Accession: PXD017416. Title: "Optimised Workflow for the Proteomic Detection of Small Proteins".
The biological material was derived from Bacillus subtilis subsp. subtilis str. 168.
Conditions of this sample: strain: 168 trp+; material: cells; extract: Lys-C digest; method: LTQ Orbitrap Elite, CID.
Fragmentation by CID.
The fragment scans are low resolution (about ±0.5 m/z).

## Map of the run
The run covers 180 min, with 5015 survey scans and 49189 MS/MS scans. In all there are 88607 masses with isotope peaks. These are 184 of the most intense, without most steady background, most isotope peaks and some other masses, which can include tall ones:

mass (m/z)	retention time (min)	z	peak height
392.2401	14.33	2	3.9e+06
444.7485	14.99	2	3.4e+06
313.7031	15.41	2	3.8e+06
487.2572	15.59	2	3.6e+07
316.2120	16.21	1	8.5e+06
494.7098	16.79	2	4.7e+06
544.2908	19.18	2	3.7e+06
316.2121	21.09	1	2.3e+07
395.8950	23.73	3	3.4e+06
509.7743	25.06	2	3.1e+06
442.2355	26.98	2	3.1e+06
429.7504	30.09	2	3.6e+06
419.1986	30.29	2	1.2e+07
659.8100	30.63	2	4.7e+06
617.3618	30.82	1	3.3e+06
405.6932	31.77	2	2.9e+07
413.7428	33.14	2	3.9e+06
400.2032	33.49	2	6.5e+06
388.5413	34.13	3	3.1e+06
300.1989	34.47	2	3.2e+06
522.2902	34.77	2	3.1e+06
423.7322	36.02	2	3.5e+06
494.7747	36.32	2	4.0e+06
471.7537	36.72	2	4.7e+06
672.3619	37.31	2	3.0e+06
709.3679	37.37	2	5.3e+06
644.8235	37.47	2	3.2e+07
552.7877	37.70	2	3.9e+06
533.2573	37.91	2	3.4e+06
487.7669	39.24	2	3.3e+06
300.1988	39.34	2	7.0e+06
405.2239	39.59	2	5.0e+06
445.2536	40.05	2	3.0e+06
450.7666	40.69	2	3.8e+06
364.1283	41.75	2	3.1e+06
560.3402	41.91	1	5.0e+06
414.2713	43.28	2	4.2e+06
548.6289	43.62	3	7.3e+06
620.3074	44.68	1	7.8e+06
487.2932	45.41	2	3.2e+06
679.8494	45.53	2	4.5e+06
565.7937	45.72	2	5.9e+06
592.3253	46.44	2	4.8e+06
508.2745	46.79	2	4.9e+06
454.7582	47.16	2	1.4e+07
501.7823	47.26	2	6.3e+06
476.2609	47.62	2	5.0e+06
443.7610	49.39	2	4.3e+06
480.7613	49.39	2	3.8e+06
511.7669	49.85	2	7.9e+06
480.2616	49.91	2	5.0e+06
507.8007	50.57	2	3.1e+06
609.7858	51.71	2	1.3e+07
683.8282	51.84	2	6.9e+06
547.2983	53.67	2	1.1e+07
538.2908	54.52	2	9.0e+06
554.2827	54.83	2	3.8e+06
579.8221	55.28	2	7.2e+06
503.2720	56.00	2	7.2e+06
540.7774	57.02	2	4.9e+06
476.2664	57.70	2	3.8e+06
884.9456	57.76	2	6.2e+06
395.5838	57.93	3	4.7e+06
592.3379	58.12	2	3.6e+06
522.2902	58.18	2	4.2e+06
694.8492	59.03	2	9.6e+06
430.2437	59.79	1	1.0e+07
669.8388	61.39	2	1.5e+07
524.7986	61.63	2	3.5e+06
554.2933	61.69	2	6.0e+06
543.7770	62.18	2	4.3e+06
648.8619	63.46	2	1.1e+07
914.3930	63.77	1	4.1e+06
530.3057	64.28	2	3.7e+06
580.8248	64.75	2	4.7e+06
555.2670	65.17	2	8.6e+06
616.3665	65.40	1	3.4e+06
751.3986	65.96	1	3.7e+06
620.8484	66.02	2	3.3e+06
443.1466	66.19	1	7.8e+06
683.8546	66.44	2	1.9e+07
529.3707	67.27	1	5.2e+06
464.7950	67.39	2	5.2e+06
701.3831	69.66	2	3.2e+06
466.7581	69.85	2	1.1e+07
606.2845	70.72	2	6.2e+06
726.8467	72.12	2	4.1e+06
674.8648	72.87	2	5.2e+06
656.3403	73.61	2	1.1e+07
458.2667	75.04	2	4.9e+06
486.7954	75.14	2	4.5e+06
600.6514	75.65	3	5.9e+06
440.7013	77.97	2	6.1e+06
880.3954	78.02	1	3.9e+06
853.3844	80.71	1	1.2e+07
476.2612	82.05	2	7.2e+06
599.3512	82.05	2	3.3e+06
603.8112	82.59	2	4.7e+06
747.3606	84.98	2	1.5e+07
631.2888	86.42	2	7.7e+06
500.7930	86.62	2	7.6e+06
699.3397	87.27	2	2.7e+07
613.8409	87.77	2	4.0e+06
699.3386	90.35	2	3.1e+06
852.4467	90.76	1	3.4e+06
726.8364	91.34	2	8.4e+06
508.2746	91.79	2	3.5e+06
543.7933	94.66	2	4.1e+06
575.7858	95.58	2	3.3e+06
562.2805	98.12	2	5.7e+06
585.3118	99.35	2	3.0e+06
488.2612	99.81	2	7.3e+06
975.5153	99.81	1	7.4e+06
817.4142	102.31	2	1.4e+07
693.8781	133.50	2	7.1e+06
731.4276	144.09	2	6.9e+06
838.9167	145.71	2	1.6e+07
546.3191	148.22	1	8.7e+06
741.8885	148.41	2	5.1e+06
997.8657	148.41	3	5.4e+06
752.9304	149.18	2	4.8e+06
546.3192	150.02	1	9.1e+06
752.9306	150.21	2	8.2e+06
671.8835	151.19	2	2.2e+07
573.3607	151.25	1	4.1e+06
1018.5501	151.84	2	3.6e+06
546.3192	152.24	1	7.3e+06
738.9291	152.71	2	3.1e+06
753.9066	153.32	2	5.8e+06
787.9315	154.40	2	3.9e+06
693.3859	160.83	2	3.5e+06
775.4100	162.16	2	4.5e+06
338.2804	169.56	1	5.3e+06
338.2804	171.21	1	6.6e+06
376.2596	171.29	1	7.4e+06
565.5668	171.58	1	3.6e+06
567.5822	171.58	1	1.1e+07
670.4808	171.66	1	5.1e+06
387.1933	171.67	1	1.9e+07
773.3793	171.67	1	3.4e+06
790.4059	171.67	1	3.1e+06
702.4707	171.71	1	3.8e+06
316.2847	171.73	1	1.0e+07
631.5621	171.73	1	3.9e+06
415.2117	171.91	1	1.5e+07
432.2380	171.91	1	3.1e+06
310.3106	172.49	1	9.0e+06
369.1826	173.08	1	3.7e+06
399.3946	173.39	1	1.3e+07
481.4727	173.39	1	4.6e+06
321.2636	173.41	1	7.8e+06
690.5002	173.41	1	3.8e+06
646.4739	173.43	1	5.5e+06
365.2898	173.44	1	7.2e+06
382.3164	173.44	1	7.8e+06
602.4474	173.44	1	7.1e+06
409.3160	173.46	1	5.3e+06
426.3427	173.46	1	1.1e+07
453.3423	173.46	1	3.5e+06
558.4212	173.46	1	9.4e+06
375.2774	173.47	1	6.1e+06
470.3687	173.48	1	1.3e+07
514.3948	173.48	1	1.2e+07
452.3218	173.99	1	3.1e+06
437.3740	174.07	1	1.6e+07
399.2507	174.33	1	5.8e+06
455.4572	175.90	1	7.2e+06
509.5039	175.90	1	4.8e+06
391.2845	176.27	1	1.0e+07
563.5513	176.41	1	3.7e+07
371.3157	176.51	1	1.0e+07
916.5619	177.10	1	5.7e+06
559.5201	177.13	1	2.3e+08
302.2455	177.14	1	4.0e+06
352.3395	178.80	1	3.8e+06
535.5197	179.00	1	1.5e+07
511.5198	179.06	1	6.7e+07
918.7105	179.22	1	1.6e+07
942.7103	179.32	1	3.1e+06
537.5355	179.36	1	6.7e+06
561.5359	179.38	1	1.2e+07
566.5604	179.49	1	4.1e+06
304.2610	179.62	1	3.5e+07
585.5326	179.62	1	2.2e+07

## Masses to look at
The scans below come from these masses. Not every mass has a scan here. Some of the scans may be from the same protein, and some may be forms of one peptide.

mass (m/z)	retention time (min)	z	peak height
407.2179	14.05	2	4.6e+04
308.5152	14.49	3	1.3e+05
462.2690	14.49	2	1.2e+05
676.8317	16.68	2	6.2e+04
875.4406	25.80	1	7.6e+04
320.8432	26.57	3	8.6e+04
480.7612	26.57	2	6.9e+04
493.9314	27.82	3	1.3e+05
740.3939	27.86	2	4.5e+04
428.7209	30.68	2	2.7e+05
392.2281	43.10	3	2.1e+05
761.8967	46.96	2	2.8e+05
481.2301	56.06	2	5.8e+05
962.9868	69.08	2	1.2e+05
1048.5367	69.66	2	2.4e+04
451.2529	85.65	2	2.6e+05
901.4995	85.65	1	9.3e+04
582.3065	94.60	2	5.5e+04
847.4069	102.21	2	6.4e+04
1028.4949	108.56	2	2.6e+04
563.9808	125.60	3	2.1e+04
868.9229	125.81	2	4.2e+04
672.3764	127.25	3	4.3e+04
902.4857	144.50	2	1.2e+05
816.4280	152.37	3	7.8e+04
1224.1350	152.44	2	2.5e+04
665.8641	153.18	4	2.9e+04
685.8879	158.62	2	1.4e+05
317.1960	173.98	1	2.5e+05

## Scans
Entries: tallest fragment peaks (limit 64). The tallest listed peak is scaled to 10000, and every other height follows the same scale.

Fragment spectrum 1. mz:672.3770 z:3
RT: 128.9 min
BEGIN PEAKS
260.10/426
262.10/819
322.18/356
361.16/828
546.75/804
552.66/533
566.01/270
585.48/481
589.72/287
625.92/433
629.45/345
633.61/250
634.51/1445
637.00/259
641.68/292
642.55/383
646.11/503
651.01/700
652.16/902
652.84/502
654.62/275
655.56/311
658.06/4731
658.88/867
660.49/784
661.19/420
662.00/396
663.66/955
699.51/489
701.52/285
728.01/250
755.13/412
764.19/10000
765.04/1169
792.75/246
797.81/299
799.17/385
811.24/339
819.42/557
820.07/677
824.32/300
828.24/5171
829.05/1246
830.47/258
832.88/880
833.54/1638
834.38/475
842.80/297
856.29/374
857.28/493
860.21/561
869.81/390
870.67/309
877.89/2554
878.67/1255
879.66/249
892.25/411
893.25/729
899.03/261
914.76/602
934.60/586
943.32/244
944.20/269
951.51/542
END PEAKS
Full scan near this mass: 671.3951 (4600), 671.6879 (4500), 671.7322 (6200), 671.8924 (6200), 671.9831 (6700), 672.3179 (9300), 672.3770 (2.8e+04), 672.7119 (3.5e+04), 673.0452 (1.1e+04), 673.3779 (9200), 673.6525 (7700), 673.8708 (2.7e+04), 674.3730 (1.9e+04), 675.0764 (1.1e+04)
Fragment assignments: 262.10: b2, 361.16: b3, 634.51: y16 3+, 699.51: y6, 764.19: y13 2+ or b13 2+, 828.24: y14 2+, 877.89: y15 2+
ID: (carb)-AFVQPFELNRAPLVRSK (confidence 35%)
Source protein: Surfactin synthase subunit 2 (srfAB, Q04747), if the peptide is right

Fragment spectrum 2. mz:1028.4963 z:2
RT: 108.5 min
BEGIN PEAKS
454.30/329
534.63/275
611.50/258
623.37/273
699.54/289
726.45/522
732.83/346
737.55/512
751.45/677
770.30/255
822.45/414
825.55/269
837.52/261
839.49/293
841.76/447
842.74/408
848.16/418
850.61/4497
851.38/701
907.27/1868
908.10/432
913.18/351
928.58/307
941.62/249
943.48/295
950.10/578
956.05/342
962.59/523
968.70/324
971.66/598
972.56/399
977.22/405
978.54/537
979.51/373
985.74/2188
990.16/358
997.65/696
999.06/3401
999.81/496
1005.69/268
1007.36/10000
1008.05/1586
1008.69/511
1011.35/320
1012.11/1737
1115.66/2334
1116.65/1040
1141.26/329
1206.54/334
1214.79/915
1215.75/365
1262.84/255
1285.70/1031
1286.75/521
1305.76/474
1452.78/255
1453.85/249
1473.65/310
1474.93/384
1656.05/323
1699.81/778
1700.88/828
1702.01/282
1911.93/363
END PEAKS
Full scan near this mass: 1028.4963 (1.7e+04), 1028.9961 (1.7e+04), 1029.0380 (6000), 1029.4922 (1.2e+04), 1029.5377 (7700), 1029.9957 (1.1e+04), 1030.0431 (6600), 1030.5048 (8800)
Fragment assignments: 454.30: b4, 623.37: b6-NH3, 737.55: y13 2+, 751.45: y6, 850.61: y7 or y15 2+, 907.27: y16 2+, 941.62: b9, 971.66: y17 2+, 978.54: y8, 979.51: y8 M+1, 1115.66: y9, 1116.65: y9 M+1, 1206.54: b11, 1214.79: y10, 1215.75: y10 M+1, 1285.70: y11, 1286.75: y11 M+1, 1305.76: b12, 1452.78: b13, 1453.85: b13 M+1, 1699.81: y15, 1700.88: y15 M+1
ID: (carb)-AELPEGMAVHQVFEEQAK (confidence 80%)
Source protein: Surfactin synthase subunit 2 (srfAB, Q04747), if the peptide is right

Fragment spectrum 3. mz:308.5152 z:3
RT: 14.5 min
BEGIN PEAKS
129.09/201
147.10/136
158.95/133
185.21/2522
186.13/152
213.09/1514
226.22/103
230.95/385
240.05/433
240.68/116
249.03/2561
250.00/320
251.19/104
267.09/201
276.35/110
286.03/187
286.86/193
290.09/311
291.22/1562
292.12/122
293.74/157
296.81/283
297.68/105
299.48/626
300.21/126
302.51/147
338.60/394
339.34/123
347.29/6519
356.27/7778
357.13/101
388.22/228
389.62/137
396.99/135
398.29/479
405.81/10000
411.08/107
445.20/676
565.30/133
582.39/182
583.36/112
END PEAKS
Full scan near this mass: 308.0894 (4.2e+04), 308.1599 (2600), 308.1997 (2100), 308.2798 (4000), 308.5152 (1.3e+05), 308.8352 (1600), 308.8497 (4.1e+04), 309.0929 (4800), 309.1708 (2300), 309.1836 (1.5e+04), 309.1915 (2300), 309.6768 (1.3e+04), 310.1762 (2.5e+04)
Fragment assignments: 129.09: y1-H2O, 185.21: a2, 213.09: b2, 240.05: b4 2+, 347.29: y6-H2O 2+, 356.27: y6 2+, 388.22: y3, 405.81: y7 2+, 445.20: y4
ID: LVEHGLQK (confidence 99%)
Source protein: Surfactin synthase subunit 2 (srfAB, Q04747)

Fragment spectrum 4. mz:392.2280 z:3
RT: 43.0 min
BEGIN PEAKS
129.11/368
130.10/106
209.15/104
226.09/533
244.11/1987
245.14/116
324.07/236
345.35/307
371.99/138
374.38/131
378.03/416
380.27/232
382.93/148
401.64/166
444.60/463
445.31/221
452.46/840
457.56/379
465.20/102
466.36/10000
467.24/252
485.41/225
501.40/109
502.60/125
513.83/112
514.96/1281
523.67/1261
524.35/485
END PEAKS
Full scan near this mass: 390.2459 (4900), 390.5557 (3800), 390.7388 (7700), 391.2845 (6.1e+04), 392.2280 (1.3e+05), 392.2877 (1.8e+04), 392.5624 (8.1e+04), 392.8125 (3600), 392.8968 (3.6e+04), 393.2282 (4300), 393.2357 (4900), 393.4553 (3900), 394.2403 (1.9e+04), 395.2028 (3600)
Fragment assignments: 226.09: y2-H2O, 244.11: y2, 345.35: b5 2+, 466.36: b7 2+, 514.96: b8 2+
ID: (carb)-IRGYRIEPK (confidence 80%)
Source protein: Surfactin synthase subunit 2 (srfAB, Q04747), if the peptide is right

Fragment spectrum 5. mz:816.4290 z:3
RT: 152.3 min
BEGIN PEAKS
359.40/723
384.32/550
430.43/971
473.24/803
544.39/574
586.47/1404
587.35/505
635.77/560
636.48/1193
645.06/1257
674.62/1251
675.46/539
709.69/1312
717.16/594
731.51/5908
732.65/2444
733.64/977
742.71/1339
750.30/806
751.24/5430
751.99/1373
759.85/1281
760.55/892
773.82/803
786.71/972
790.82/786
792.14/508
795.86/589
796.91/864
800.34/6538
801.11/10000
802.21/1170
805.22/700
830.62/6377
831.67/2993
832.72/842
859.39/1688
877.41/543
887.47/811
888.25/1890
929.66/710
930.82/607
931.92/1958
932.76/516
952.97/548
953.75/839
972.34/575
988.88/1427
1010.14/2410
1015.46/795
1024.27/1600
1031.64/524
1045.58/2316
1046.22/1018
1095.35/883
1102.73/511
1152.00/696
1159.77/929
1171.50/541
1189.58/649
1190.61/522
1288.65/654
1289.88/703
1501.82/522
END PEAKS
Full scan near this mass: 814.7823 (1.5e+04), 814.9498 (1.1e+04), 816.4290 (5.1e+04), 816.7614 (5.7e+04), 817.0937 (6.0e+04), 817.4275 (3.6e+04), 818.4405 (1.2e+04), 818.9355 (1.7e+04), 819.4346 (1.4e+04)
Fragment assignments: 359.40: y3, 384.32: b4-H2O, 430.43: y4, 473.24: b5, 586.47: b6, 587.35: b6 M+1, 645.06: b12 2+, 674.62: y6, 675.46: y6 M+1, 709.69: b13 2+, 731.51: y7, 732.65: y7 M+1, 742.71: y14-H2O 2+, 751.24: b14-H2O 2+ or y14 2+, 759.85: b14 2+, 800.34: y15-H2O 2+ or b15-H2O 2+, 830.62: y8, 859.39: b16 2+, 887.47: b17 2+, 931.92: y17 2+, 952.97: b18 2+, 1102.73: b10, 1159.77: y11, 1189.58: b11, 1190.61: b11 M+1, 1288.65: b12
ID: (carb)-GETAAIMNDRSVETVVGMLAVLK (confidence 80%)
Source protein: Surfactin synthase subunit 2 (srfAB, Q04747), if the peptide is right

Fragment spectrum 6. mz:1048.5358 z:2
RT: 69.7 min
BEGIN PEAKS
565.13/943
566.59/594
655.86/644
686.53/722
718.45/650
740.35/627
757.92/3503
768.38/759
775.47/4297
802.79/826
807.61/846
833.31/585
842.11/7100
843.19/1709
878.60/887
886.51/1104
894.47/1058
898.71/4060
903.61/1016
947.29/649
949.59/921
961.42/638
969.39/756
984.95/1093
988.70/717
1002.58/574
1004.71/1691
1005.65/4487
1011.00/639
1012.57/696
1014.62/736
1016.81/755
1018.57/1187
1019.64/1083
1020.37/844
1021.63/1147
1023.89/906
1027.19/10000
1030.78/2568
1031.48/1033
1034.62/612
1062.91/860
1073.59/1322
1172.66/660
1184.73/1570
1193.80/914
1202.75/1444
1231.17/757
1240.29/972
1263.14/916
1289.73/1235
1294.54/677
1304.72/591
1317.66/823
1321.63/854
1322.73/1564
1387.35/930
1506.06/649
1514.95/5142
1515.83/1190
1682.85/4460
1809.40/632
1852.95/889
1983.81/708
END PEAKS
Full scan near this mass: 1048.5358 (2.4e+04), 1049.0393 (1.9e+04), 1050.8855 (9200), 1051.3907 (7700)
Fragment assignments: 757.92: y14 2+, 775.47: y7, 807.61: b7, 842.11: y16 2+, 886.51: y8-NH3, 894.47: b8, 898.71: y17 2+, 903.61: y8, 1002.58: y9, 1005.65: b9-H2O, 1073.59: y10, 1184.73: y11-H2O, 1193.80: b11, 1202.75: y11, 1289.73: y12, 1304.72: b12-NH3, 1321.63: b12, 1514.95: y14, 1515.83: y14 M+1, 1682.85: y16, 1852.95: b17
ID: (carb)-KELPAPQSEAVQPEYAAPK (confidence 55%); alternatively K(carb)ELPAPQSEAVQPEYAAPK (confidence 20%)
Source protein: Surfactin synthase subunit 2 (srfAB, Q04747), if the peptide is right

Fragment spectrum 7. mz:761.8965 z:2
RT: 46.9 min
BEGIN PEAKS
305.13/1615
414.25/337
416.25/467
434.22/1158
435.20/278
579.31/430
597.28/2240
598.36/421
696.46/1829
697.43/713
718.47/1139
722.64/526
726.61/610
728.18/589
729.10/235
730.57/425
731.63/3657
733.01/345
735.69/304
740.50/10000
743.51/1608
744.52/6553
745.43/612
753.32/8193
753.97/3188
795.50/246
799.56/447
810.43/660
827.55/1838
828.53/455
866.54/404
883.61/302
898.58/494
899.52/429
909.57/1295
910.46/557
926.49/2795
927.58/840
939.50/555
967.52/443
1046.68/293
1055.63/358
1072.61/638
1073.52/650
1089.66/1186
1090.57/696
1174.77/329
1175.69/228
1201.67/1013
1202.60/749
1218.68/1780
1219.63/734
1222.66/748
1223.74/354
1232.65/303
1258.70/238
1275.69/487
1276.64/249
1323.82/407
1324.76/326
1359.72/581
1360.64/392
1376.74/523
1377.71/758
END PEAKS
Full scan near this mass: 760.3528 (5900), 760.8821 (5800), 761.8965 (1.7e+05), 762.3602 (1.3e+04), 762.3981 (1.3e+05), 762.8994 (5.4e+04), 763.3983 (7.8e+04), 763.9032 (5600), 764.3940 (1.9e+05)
Fragment assignments: 305.13: y3, 416.25: y4-H2O, 434.22: y4, 435.20: y4 M+1, 579.31: y5-H2O, 597.28: y5, 598.36: y5 M+1, 696.46: y6, 697.43: y6 M+1, 753.32: prec-H2O 2+, 795.50: y7, 810.43: b8-NH3, 827.55: b8, 828.53: b8 M+1, 866.54: y8, 898.58: a9, 909.57: b9-NH3, 910.46: b9-NH3 M+1, 926.49: b9, 927.58: b9 M+1, 967.52: y9, 1072.61: b10-NH3, 1089.66: b10, 1090.57: b10 M+1, 1201.67: b11-NH3, 1202.60: b11-NH3 M+1, 1218.68: b11, 1219.63: b11 M+1, 1222.66: y12, 1223.74: y12 M+1, 1258.70: b12-NH3, 1275.69: b12, 1276.64: b12 M+1, 1323.82: y13, 1324.76: y13 M+1, 1359.72: b13-NH3, 1360.64: b13-NH3 M+1, 1376.74: b13
ID: (carb)-RTPASTAVVYEGTK (confidence 85%)
Source protein: Surfactin synthase subunit 2 (srfAB, Q04747)

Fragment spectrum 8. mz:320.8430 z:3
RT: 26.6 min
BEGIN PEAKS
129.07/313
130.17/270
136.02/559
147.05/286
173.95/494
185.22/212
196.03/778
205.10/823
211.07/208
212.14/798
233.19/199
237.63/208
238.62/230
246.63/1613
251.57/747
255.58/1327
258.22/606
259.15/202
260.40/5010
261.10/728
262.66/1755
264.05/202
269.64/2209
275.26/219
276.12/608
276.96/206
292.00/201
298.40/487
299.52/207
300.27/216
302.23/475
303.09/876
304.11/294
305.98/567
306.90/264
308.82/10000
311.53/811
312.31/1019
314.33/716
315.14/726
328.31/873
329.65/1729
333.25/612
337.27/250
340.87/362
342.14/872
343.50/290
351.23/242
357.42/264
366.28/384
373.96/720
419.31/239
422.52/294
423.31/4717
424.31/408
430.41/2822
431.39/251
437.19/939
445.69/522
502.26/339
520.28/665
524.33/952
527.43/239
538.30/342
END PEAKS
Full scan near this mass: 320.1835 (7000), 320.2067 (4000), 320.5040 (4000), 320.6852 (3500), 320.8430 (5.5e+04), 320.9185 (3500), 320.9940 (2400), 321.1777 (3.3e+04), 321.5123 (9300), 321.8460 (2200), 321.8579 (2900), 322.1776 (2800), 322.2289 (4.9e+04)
Fragment assignments: 136.02: imm. Y, 147.05: y1, 260.40: y2, 262.66: y4 2+, 269.64: b5 2+, 342.14: b6-H2O 2+, 423.31: y3, 424.31: y3 M+1, 437.19: b4, 524.33: y4, 538.30: b5
ID: EHGITYIK (confidence 95%)
Source protein: Surfactin synthase subunit 2 (srfAB, Q04747)

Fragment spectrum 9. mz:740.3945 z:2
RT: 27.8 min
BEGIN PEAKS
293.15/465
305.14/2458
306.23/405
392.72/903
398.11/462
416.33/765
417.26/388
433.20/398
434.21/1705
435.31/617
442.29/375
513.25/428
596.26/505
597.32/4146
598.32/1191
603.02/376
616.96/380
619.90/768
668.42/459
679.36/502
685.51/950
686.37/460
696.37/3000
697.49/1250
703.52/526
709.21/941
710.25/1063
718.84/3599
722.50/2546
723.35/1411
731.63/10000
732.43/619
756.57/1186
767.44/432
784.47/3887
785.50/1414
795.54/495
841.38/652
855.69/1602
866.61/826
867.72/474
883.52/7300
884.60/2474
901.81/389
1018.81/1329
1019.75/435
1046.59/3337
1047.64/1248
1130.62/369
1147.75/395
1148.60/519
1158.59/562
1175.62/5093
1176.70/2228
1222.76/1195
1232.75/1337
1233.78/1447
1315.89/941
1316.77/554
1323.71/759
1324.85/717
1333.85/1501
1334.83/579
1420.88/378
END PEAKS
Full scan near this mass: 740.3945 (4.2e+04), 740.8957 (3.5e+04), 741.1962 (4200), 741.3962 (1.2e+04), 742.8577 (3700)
Against scan 7, this peptide measures about 43.00 Da lighter. Recurring here: that scan's y3, y4, y5, y6, y7, y8, y12 and y13. Shifted by that mass: that scan's b8 to 784.47, b9 to 883.52, b10 to 1046.59, b11 to 1175.62, b12 to 1232.75.
Fragment assignments: 305.14: y3, 392.72: b8 2+, 416.33: y4-H2O, 434.21: y4, 435.31: y4 M+1, 442.29: b9 2+, 513.25: b5, 596.26: b6-H2O, 597.32: y5, 598.32: y5 M+1, 668.42: b7-NH3, 679.36: y6-NH3, 685.51: b7, 686.37: b7 M+1, 696.37: y6, 697.49: y6 M+1, 731.63: prec-H2O 2+, 767.44: b8-NH3, 784.47: b8, 785.50: b8 M+1, 795.54: y7, 866.61: y8, 867.72: y8 M+1, 883.52: b9, 884.60: b9 M+1, 1046.59: b10, 1047.64: b10 M+1, 1158.59: b11-NH3, 1175.62: b11, 1176.70: b11 M+1, 1222.76: y12, 1232.75: b12, 1323.71: y13, 1324.85: y13 M+1
ID: RTPASTAVVYEGTK (confidence 99%)
Source protein: Surfactin synthase subunit 2 (srfAB, Q04747)

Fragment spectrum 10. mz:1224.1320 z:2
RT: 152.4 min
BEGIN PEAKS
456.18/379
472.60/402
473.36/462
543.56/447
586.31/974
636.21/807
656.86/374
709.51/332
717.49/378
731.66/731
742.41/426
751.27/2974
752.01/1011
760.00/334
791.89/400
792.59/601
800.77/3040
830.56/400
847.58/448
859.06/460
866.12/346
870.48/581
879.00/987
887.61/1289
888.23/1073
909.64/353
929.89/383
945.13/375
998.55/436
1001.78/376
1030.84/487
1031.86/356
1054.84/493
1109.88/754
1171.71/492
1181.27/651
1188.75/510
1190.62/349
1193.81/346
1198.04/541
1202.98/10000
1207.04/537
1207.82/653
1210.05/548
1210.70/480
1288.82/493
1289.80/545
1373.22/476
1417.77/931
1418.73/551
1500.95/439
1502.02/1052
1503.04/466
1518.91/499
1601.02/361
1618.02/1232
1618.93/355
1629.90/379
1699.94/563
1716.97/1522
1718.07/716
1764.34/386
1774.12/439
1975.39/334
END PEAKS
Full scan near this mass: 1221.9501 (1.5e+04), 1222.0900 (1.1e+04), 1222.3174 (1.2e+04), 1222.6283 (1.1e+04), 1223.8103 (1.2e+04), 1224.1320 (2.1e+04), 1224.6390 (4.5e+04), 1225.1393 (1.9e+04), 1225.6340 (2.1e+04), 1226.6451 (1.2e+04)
Fragment assignments: 473.36: b5, 543.56: y5, 586.31: b6, 636.21: b12-H2O 2+, 717.49: b7, 731.66: y7, 830.56: y8, 866.12: y16 2+, 887.61: b17 2+, 929.89: y9, 1030.84: y10, 1031.86: y10 M+1, 1109.88: y21 2+, 1171.71: b11-H2O, 1288.82: b12, 1417.77: b13, 1418.73: b13 M+1, 1500.95: b14-H2O, 1502.02: y14, 1503.04: y14 M+1, 1518.91: b14, 1618.02: b15, 1618.93: b15 M+1, 1699.94: b16-NH3, 1716.97: b16, 1718.07: b16 M+1, 1774.12: b17, 1975.39: y18
ID: (carb)-GETAAIMNDRSVETVVGMLAVLK (confidence 80%)
Source protein: Surfactin synthase subunit 2 (srfAB, Q04747), if the peptide is right

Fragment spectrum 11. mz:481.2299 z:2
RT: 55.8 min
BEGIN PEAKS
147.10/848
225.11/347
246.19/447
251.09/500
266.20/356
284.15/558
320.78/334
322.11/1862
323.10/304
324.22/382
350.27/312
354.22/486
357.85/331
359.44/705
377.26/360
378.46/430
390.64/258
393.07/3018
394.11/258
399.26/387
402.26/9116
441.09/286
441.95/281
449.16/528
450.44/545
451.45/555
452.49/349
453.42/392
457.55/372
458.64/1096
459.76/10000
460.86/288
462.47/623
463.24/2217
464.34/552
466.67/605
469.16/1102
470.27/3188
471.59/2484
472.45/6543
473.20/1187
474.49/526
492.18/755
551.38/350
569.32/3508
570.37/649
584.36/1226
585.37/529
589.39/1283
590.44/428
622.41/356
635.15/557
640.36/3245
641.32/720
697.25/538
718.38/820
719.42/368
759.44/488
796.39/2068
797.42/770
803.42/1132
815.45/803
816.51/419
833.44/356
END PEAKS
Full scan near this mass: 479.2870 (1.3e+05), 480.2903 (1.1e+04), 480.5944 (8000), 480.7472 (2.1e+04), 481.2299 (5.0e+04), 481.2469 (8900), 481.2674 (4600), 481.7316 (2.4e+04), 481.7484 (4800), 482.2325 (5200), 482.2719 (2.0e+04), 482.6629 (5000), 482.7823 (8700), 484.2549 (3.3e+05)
Fragment assignments: 147.10: y1, 266.20: y2-H2O, 284.15: y2, 322.11: b2, 393.07: b3, 394.11: b3 M+1, 402.26: y6 2+, 470.27: y3, 472.45: prec-H2O 2+, 492.18: b4, 569.32: y4, 570.37: y4 M+1, 640.36: y5, 641.32: y5 M+1, 803.42: y6, 815.45: b6, 816.51: b6 M+1
ID: (carb)-DYAVWHK (confidence 85%)
Source protein: Surfactin synthase subunit 2 (srfAB, Q04747)

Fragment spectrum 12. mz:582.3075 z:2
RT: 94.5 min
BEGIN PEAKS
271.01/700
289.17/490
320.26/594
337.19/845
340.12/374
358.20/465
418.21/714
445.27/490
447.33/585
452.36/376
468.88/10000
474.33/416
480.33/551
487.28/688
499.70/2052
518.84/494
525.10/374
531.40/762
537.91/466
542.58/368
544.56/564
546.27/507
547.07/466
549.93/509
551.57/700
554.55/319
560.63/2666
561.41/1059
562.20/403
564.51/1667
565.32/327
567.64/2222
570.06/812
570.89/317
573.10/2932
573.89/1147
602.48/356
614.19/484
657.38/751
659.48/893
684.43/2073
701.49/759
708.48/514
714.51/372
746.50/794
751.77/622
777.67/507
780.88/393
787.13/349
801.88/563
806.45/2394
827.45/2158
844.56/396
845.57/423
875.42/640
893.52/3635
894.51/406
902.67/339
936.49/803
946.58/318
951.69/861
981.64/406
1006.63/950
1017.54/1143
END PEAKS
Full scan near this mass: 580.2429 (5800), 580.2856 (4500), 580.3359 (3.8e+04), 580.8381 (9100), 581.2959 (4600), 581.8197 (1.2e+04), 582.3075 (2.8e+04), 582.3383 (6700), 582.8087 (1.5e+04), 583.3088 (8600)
Fragment assignments: 289.17: y3, 340.12: b3-H2O, 358.20: b3, 418.21: y4, 447.33: y8 2+, 487.28: b4-H2O, 531.40: y5, 659.48: y6, 746.50: b6, 806.45: y7, 875.42: b7, 893.52: y8, 894.51: y8 M+1, 946.58: b8, 1006.63: y9, 1017.54: b9
ID: (carb)-NISFQLEAAK (confidence 85%)
Source protein: Surfactin synthase subunit 2 (srfAB, Q04747)

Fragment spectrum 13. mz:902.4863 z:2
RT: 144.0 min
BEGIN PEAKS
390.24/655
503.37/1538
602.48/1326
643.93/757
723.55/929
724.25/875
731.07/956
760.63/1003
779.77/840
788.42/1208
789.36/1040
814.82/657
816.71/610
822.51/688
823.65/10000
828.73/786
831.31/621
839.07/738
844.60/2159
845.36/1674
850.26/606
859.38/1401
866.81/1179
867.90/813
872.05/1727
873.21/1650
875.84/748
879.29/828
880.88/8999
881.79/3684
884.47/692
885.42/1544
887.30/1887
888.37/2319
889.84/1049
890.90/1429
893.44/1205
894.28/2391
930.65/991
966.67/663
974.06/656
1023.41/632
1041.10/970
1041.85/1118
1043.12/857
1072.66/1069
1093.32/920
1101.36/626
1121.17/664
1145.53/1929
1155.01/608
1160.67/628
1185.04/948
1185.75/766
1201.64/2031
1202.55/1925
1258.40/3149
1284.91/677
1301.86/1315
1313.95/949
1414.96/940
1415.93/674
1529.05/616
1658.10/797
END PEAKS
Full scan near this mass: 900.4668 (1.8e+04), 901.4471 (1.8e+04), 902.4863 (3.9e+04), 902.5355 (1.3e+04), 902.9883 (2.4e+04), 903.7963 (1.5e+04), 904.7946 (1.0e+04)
Fragment assignments: 390.24: y4, 503.37: y5, 602.48: y6, 731.07: y13 2+, 788.42: y14 2+, 823.65: y15 2+, 828.73: y8, 893.44: prec-H2O 2+, 966.67: y9-H2O, 1072.66: b9-NH3, 1185.04: y11, 1185.75: b10-NH3, 1284.91: b11-NH3, 1301.86: b11, 1313.95: y12, 1414.96: b12, 1415.93: b12 M+1, 1529.05: b14, 1658.10: b15
ID: (carb)-DANFESLRLIVLGGEK (confidence 80%)
Source protein: Surfactin synthase subunit 2 (srfAB, Q04747), if the peptide is right

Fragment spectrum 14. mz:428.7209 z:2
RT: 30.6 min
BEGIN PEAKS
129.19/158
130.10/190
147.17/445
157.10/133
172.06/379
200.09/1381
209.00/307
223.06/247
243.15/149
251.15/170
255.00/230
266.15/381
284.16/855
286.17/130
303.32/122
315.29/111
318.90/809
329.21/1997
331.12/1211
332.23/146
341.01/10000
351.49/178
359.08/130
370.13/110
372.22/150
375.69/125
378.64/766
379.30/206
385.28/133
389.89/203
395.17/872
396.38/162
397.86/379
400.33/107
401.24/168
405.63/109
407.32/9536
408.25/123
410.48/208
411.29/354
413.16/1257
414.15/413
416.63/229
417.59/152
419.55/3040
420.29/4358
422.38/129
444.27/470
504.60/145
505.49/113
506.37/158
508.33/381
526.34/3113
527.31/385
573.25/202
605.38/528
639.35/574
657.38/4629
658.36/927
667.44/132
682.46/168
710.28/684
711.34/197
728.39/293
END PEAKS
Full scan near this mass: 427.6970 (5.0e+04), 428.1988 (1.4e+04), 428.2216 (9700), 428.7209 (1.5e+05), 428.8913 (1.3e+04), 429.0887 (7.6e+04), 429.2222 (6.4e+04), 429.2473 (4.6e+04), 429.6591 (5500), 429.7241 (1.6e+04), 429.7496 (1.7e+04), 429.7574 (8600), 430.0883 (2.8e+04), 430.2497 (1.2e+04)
Fragment assignments: 147.17: y1, 172.06: a2, 200.09: b2, 266.15: y2-H2O, 284.16: y2, 329.21: y5 2+, 331.12: b3, 395.17: y3-H2O, 413.16: y3, 414.15: y3 M+1, 419.55: prec-H2O 2+, 444.27: b4, 508.33: y4-H2O, 526.34: y4, 527.31: y4 M+1, 573.25: b5, 639.35: y5-H2O, 657.38: y5, 658.36: y5 M+1, 710.28: b6, 711.34: b6 M+1
ID: (carb)-GVMIEHK (confidence 85%)
Source protein: Surfactin synthase subunit 2 (srfAB, Q04747)

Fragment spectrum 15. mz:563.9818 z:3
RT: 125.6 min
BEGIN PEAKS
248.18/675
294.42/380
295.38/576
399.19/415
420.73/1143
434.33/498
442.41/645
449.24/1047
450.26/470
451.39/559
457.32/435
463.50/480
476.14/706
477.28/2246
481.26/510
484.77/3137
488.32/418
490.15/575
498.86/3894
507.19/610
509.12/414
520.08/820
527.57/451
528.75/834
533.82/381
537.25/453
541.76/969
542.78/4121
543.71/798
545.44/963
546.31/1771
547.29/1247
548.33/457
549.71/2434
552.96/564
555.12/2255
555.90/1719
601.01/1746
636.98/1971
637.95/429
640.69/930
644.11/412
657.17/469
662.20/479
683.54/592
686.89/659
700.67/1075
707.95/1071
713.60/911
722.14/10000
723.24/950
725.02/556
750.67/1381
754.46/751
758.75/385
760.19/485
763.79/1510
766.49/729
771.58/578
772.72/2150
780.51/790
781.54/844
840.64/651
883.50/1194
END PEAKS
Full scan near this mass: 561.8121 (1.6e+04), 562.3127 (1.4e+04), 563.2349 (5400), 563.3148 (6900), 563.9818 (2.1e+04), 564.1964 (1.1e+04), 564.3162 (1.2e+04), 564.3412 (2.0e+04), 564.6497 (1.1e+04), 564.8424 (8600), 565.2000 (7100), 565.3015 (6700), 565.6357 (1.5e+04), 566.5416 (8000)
Fragment assignments: no ion series assigned
ID: unassigned

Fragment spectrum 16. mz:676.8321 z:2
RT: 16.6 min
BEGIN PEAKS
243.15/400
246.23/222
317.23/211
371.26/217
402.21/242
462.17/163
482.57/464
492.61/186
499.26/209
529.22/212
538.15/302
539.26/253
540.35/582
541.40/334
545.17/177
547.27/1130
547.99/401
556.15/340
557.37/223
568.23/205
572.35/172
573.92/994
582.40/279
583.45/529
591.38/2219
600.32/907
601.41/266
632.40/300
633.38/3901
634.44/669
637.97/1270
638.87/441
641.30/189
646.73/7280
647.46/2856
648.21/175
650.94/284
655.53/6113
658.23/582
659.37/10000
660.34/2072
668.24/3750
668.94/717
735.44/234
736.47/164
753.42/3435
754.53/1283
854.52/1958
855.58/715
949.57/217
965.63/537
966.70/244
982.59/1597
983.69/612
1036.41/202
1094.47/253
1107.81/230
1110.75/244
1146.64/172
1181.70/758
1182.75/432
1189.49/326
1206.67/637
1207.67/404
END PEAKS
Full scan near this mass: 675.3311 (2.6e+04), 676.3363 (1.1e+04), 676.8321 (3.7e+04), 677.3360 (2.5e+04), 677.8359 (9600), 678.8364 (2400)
Fragment assignments: 243.15: b2, 246.23: y2, 317.23: y3, 371.26: b3, 499.26: b4, 541.40: y5, 572.35: a5, 583.45: b5-NH3, 591.38: y11 2+, 600.32: b5, 601.41: b5 M+1, 668.24: prec-H2O 2+, 735.44: y7-H2O, 753.42: y7, 754.53: y7 M+1, 854.52: y8, 855.58: y8 M+1, 949.57: b8, 965.63: y9-NH3, 966.70: y9-NH3 M+1, 982.59: y9, 983.69: y9 M+1, 1036.41: b9, 1110.75: y10, 1181.70: y11, 1182.75: y11 M+1, 1206.67: b11, 1207.67: b11 M+1
ID: (carb)-QAQQTPDHSAVK (confidence 85%)
Source protein: Surfactin synthase subunit 2 (srfAB, Q04747)

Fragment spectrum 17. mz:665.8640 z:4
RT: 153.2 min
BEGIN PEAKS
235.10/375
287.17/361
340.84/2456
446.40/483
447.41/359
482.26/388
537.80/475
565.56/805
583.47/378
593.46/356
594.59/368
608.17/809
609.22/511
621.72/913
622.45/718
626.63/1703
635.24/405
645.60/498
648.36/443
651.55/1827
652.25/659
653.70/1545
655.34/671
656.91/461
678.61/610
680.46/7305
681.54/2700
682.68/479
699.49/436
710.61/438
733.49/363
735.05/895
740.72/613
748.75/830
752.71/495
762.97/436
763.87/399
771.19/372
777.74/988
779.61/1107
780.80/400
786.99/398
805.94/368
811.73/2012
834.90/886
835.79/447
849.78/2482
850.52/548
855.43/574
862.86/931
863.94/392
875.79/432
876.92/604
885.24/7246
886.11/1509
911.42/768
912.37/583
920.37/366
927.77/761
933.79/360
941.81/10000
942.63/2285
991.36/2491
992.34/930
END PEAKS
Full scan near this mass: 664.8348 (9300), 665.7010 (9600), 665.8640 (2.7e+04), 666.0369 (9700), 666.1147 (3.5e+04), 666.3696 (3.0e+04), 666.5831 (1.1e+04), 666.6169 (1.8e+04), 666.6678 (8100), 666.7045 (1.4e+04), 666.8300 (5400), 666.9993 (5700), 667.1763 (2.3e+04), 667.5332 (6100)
Fragment assignments: 287.17: b3, 340.84: y6 2+, 446.40: y4, 565.56: b10 2+ or y5-H2O, 583.47: y5, 653.70: y13 2+, 678.61: b12 2+, 680.46: y6, 681.54: y6 M+1, 735.05: b13 2+, 748.75: y21 3+, 779.61: y7, 780.80: y7 M+1, 834.90: y16 2+ or y24 3+, 849.78: b16 2+, 885.24: b17 2+, 941.81: b18 2+, 991.36: b19 2+
ID: (carb)-DAGMFGTLRHLIIGGDALVPHIVSK (confidence 75%)
Source protein: Surfactin synthase subunit 2 (srfAB, Q04747), if the peptide is right

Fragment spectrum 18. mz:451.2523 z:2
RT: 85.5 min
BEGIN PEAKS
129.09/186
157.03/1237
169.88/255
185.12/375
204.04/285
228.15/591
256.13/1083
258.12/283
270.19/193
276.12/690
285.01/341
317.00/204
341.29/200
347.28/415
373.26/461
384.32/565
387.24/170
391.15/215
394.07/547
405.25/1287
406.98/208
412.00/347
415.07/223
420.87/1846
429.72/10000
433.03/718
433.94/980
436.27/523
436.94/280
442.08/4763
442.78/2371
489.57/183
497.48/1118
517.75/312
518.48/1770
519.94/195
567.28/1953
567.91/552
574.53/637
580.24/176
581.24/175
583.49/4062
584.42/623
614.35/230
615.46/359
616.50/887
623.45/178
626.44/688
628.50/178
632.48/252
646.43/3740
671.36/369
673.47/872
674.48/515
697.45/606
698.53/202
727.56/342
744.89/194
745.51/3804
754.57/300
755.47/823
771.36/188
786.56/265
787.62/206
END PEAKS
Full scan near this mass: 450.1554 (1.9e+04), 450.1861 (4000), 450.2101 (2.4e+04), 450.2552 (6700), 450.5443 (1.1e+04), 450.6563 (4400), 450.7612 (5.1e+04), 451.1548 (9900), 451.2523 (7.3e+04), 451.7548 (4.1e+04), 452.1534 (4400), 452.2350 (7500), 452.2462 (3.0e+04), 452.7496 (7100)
Fragment assignments: 157.03: b1, 256.13: b2, 276.12: y2, 373.26: y6 2+, 384.32: b3, 405.25: y3, 442.08: prec-H2O 2+, 497.48: b4, 518.48: y4, 626.44: b5, 646.43: y5, 745.51: y6, 755.47: b6
ID: (carb)-LVQLEEK (confidence 90%)
Source protein: Surfactin synthase subunit 2 (srfAB, Q04747)

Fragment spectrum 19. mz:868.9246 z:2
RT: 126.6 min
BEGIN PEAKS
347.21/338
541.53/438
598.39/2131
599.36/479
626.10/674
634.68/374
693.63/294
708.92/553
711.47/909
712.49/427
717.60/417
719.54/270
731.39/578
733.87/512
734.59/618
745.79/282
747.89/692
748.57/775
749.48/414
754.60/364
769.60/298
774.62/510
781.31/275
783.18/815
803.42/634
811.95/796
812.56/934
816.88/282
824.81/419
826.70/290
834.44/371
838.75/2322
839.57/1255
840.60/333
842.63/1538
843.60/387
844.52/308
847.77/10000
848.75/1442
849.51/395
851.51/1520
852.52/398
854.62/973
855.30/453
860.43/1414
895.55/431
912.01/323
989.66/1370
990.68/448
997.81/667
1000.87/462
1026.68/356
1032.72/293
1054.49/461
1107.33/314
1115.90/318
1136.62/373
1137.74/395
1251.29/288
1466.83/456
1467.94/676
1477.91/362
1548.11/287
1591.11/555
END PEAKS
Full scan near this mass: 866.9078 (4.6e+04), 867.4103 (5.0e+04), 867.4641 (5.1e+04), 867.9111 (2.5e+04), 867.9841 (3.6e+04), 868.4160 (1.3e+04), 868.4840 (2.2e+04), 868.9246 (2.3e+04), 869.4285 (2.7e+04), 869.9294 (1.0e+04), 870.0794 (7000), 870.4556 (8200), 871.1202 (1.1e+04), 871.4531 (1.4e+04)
Fragment assignments: 347.21: y3, 541.53: y5, 598.39: y6, 599.36: y6 M+1, 626.10: y11 2+, 693.63: y7-H2O, 711.47: y7, 712.49: y7 M+1, 731.39: b7-NH3, 748.57: b7, 749.48: b7 M+1, 842.63: y8, 843.60: y8 M+1, 895.55: b8, 989.66: y9, 990.68: y9 M+1, 1026.68: b9, 1136.62: y10, 1466.83: y13, 1477.91: b14
ID: (carb)-AGVTDNFFMIGGHSLK (confidence 90%)
Source protein: Surfactin synthase subunit 2 (srfAB, Q04747)

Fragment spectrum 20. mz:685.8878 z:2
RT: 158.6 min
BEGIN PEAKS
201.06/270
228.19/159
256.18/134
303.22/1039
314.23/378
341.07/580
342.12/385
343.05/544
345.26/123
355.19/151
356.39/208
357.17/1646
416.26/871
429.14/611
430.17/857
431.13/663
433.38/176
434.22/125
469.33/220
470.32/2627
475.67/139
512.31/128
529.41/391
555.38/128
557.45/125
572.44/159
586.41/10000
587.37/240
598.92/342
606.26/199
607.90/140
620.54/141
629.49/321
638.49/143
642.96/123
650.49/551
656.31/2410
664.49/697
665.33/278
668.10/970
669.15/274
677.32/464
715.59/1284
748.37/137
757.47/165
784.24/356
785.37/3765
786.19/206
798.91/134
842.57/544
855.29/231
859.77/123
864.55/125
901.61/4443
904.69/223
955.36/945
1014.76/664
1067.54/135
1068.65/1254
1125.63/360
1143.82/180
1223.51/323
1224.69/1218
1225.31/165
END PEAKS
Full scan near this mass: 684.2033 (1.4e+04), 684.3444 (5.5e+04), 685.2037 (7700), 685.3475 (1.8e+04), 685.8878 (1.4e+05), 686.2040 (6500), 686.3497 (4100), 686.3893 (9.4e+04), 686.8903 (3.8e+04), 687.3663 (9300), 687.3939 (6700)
Fragment assignments: 303.22: y3, 357.17: b3, 416.26: y4, 470.32: b4, 529.41: y5, 586.41: y6, 587.37: y6 M+1, 598.92: y11-H2O 2+, 656.31: b5, 715.59: y7, 785.37: b6, 786.19: b6 M+1, 842.57: b7, 901.61: y8, 955.36: b8, 1014.76: y9, 1068.65: b9, 1224.69: b11
ID: (carb)-LAEIWEGILGVK (confidence 90%)
Source protein: Surfactin synthase subunit 2 (srfAB, Q04747)

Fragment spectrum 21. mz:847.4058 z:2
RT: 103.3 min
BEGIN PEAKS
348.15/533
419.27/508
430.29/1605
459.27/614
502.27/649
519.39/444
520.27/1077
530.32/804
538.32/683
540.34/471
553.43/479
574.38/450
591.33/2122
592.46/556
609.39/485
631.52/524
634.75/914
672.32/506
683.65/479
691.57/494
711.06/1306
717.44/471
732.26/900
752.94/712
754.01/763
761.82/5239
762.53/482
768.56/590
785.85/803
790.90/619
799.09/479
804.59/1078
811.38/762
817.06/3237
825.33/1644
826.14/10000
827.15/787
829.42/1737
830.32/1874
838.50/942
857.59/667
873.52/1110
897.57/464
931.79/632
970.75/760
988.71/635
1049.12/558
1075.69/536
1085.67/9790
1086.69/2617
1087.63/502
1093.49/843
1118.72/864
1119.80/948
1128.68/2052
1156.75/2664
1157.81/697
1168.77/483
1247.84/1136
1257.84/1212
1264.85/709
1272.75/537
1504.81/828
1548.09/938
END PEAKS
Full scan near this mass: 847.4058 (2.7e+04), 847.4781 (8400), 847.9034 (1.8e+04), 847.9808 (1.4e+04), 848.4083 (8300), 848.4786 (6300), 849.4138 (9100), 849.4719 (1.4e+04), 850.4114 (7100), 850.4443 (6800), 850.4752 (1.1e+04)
Fragment assignments: 419.27: b3-H2O, 520.27: b4-H2O, 538.32: b4, 591.33: b5-H2O, 592.46: b5-H2O M+1, 609.39: b5, 631.52: y5, 711.06: y12 2+, 761.82: y13 2+, 838.50: prec-H2O 2+, 873.52: y7, 970.75: y8-H2O, 988.71: y8, 1085.67: y9, 1086.69: y9 M+1, 1156.75: y10, 1157.81: y10 M+1, 1257.84: y11, 1504.81: y13-NH3
ID: (carb)-ETYTAPDEIAHYIK (confidence 75%)
Source protein: Surfactin synthase subunit 2 (srfAB, Q04747), if the peptide is right

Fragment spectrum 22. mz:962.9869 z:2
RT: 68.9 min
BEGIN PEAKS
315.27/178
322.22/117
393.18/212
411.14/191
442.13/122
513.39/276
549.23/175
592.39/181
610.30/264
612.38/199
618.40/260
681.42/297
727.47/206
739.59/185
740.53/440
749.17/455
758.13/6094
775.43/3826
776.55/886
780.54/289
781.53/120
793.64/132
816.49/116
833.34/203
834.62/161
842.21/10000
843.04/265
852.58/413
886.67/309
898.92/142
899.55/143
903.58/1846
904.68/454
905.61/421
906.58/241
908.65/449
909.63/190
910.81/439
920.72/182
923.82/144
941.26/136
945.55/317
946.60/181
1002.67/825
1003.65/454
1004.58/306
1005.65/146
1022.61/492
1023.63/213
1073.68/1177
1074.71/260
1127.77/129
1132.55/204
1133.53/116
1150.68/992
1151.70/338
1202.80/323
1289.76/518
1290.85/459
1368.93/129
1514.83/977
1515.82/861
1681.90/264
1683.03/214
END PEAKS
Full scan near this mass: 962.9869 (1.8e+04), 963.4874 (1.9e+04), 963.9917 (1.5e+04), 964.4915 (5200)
Fragment assignments: 315.27: y3, 393.18: b4-H2O, 618.40: b6-H2O, 749.17: y14-H2O 2+, 758.13: y14 2+, 775.43: y7, 776.55: y7 M+1, 842.21: y16 2+, 852.58: b8, 886.67: y8-NH3, 903.58: y8, 904.68: y8 M+1, 1002.67: y9, 1003.65: y9 M+1, 1022.61: b10, 1023.63: b10 M+1, 1073.68: y10, 1074.71: y10 M+1, 1132.55: b11-H2O, 1133.53: b11-H2O M+1, 1150.68: b11, 1151.70: b11 M+1, 1202.80: y11, 1289.76: y12, 1290.85: y12 M+1, 1514.83: y14, 1515.82: y14 M+1, 1681.90: b16
ID: ELPAPQSEAVQPEYAAPK (confidence 99%)
Source protein: Surfactin synthase subunit 2 (srfAB, Q04747)

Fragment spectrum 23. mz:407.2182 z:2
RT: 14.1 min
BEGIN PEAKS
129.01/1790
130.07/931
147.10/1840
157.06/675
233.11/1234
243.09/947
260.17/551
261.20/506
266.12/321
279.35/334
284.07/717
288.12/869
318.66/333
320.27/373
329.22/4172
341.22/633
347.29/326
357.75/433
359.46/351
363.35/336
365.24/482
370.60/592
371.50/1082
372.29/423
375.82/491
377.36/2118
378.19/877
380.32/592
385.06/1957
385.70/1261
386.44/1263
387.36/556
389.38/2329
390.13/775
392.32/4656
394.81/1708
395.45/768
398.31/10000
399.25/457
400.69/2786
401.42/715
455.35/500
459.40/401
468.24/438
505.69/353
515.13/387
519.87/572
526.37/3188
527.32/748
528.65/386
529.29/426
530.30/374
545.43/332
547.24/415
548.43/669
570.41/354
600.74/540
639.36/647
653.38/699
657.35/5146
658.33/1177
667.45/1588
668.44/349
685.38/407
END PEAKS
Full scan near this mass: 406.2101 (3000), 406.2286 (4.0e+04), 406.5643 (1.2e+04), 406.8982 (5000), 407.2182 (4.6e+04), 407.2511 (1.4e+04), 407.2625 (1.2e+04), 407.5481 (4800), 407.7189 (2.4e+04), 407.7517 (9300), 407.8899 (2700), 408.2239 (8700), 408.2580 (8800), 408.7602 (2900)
Against scan 14, the neutral mass is about 43.01 Da lighter. Shared peaks include that scan's y1, y4, y5 and y5 2+. Shifted by that mass: that scan's b2 to 157.06, b3 to 288.12, b5 to 530.30, b6 to 667.45.
Fragment assignments: 129.01: a2 or y1-H2O, 147.10: y1, 157.06: b2, 260.17: a3, 288.12: b3, 329.22: y5 2+, 398.31: prec-H2O 2+, 526.37: y4, 527.32: y4 M+1, 530.30: b5, 657.35: y5, 658.33: y5 M+1, 667.45: b6, 668.44: b6 M+1
ID: GVMIEHK (confidence 95%)
Source protein: Surfactin synthase subunit 2 (srfAB, Q04747)

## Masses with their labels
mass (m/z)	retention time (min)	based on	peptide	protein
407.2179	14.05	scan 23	GVMIEHK	srfAB
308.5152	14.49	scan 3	LVEHGLQK	srfAB
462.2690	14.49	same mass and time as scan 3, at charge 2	LVEHGLQK	srfAB
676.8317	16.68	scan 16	(carb)-QAQQTPDHSAVK	srfAB
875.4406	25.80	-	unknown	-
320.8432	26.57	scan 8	EHGITYIK	srfAB
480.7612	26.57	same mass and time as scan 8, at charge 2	EHGITYIK	srfAB
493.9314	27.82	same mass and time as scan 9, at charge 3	RTPASTAVVYEGTK	srfAB
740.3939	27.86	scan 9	RTPASTAVVYEGTK	srfAB
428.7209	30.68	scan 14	(carb)-GVMIEHK	srfAB
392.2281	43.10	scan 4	(carb)-IRGYRIEPK (uncertain)	srfAB, if the peptide is right
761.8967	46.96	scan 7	(carb)-RTPASTAVVYEGTK	srfAB
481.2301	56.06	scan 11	(carb)-DYAVWHK	srfAB
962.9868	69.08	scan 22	ELPAPQSEAVQPEYAAPK	srfAB
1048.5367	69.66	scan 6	(carb)-KELPAPQSEAVQPEYAAPK (uncertain)	srfAB, if the peptide is right
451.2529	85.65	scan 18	(carb)-LVQLEEK	srfAB
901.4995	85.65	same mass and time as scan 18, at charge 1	(carb)-LVQLEEK	srfAB
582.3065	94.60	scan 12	(carb)-NISFQLEAAK	srfAB
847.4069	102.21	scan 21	(carb)-ETYTAPDEIAHYIK (uncertain)	srfAB, if the peptide is right
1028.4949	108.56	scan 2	(carb)-AELPEGMAVHQVFEEQAK (uncertain)	srfAB, if the peptide is right
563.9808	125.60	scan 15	unknown	-
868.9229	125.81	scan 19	(carb)-AGVTDNFFMIGGHSLK	srfAB
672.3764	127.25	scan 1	(carb)-AFVQPFELNRAPLVRSK (only a guess)	srfAB, if the peptide is right
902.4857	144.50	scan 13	(carb)-DANFESLRLIVLGGEK (uncertain)	srfAB, if the peptide is right
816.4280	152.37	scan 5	(carb)-GETAAIMNDRSVETVVGMLAVLK (uncertain)	srfAB, if the peptide is right
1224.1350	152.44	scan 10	(carb)-GETAAIMNDRSVETVVGMLAVLK (uncertain)	srfAB, if the peptide is right
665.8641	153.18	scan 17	(carb)-DAGMFGTLRHLIIGGDALVPHIVSK (uncertain)	srfAB, if the peptide is right
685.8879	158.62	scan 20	(carb)-LAEIWEGILGVK	srfAB
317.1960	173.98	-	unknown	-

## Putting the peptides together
- Scans 3, 7, 8, 9, 11, 12, 14, 16, 18, 19, 20, 22 and 23: 11 peptides of Surfactin synthase subunit 2 (srfAB, Q04747). These scans cover residues 477-490, 507-514, 623-629, 950-967, 974-1001, 1129-1138, 1167-1173, 1216-1222, 1505-1516 and 1726-1733 of its 3583 residues. Scans 1, 2, 4, 5, 6, 10, 13, 17 and 21 may belong here too.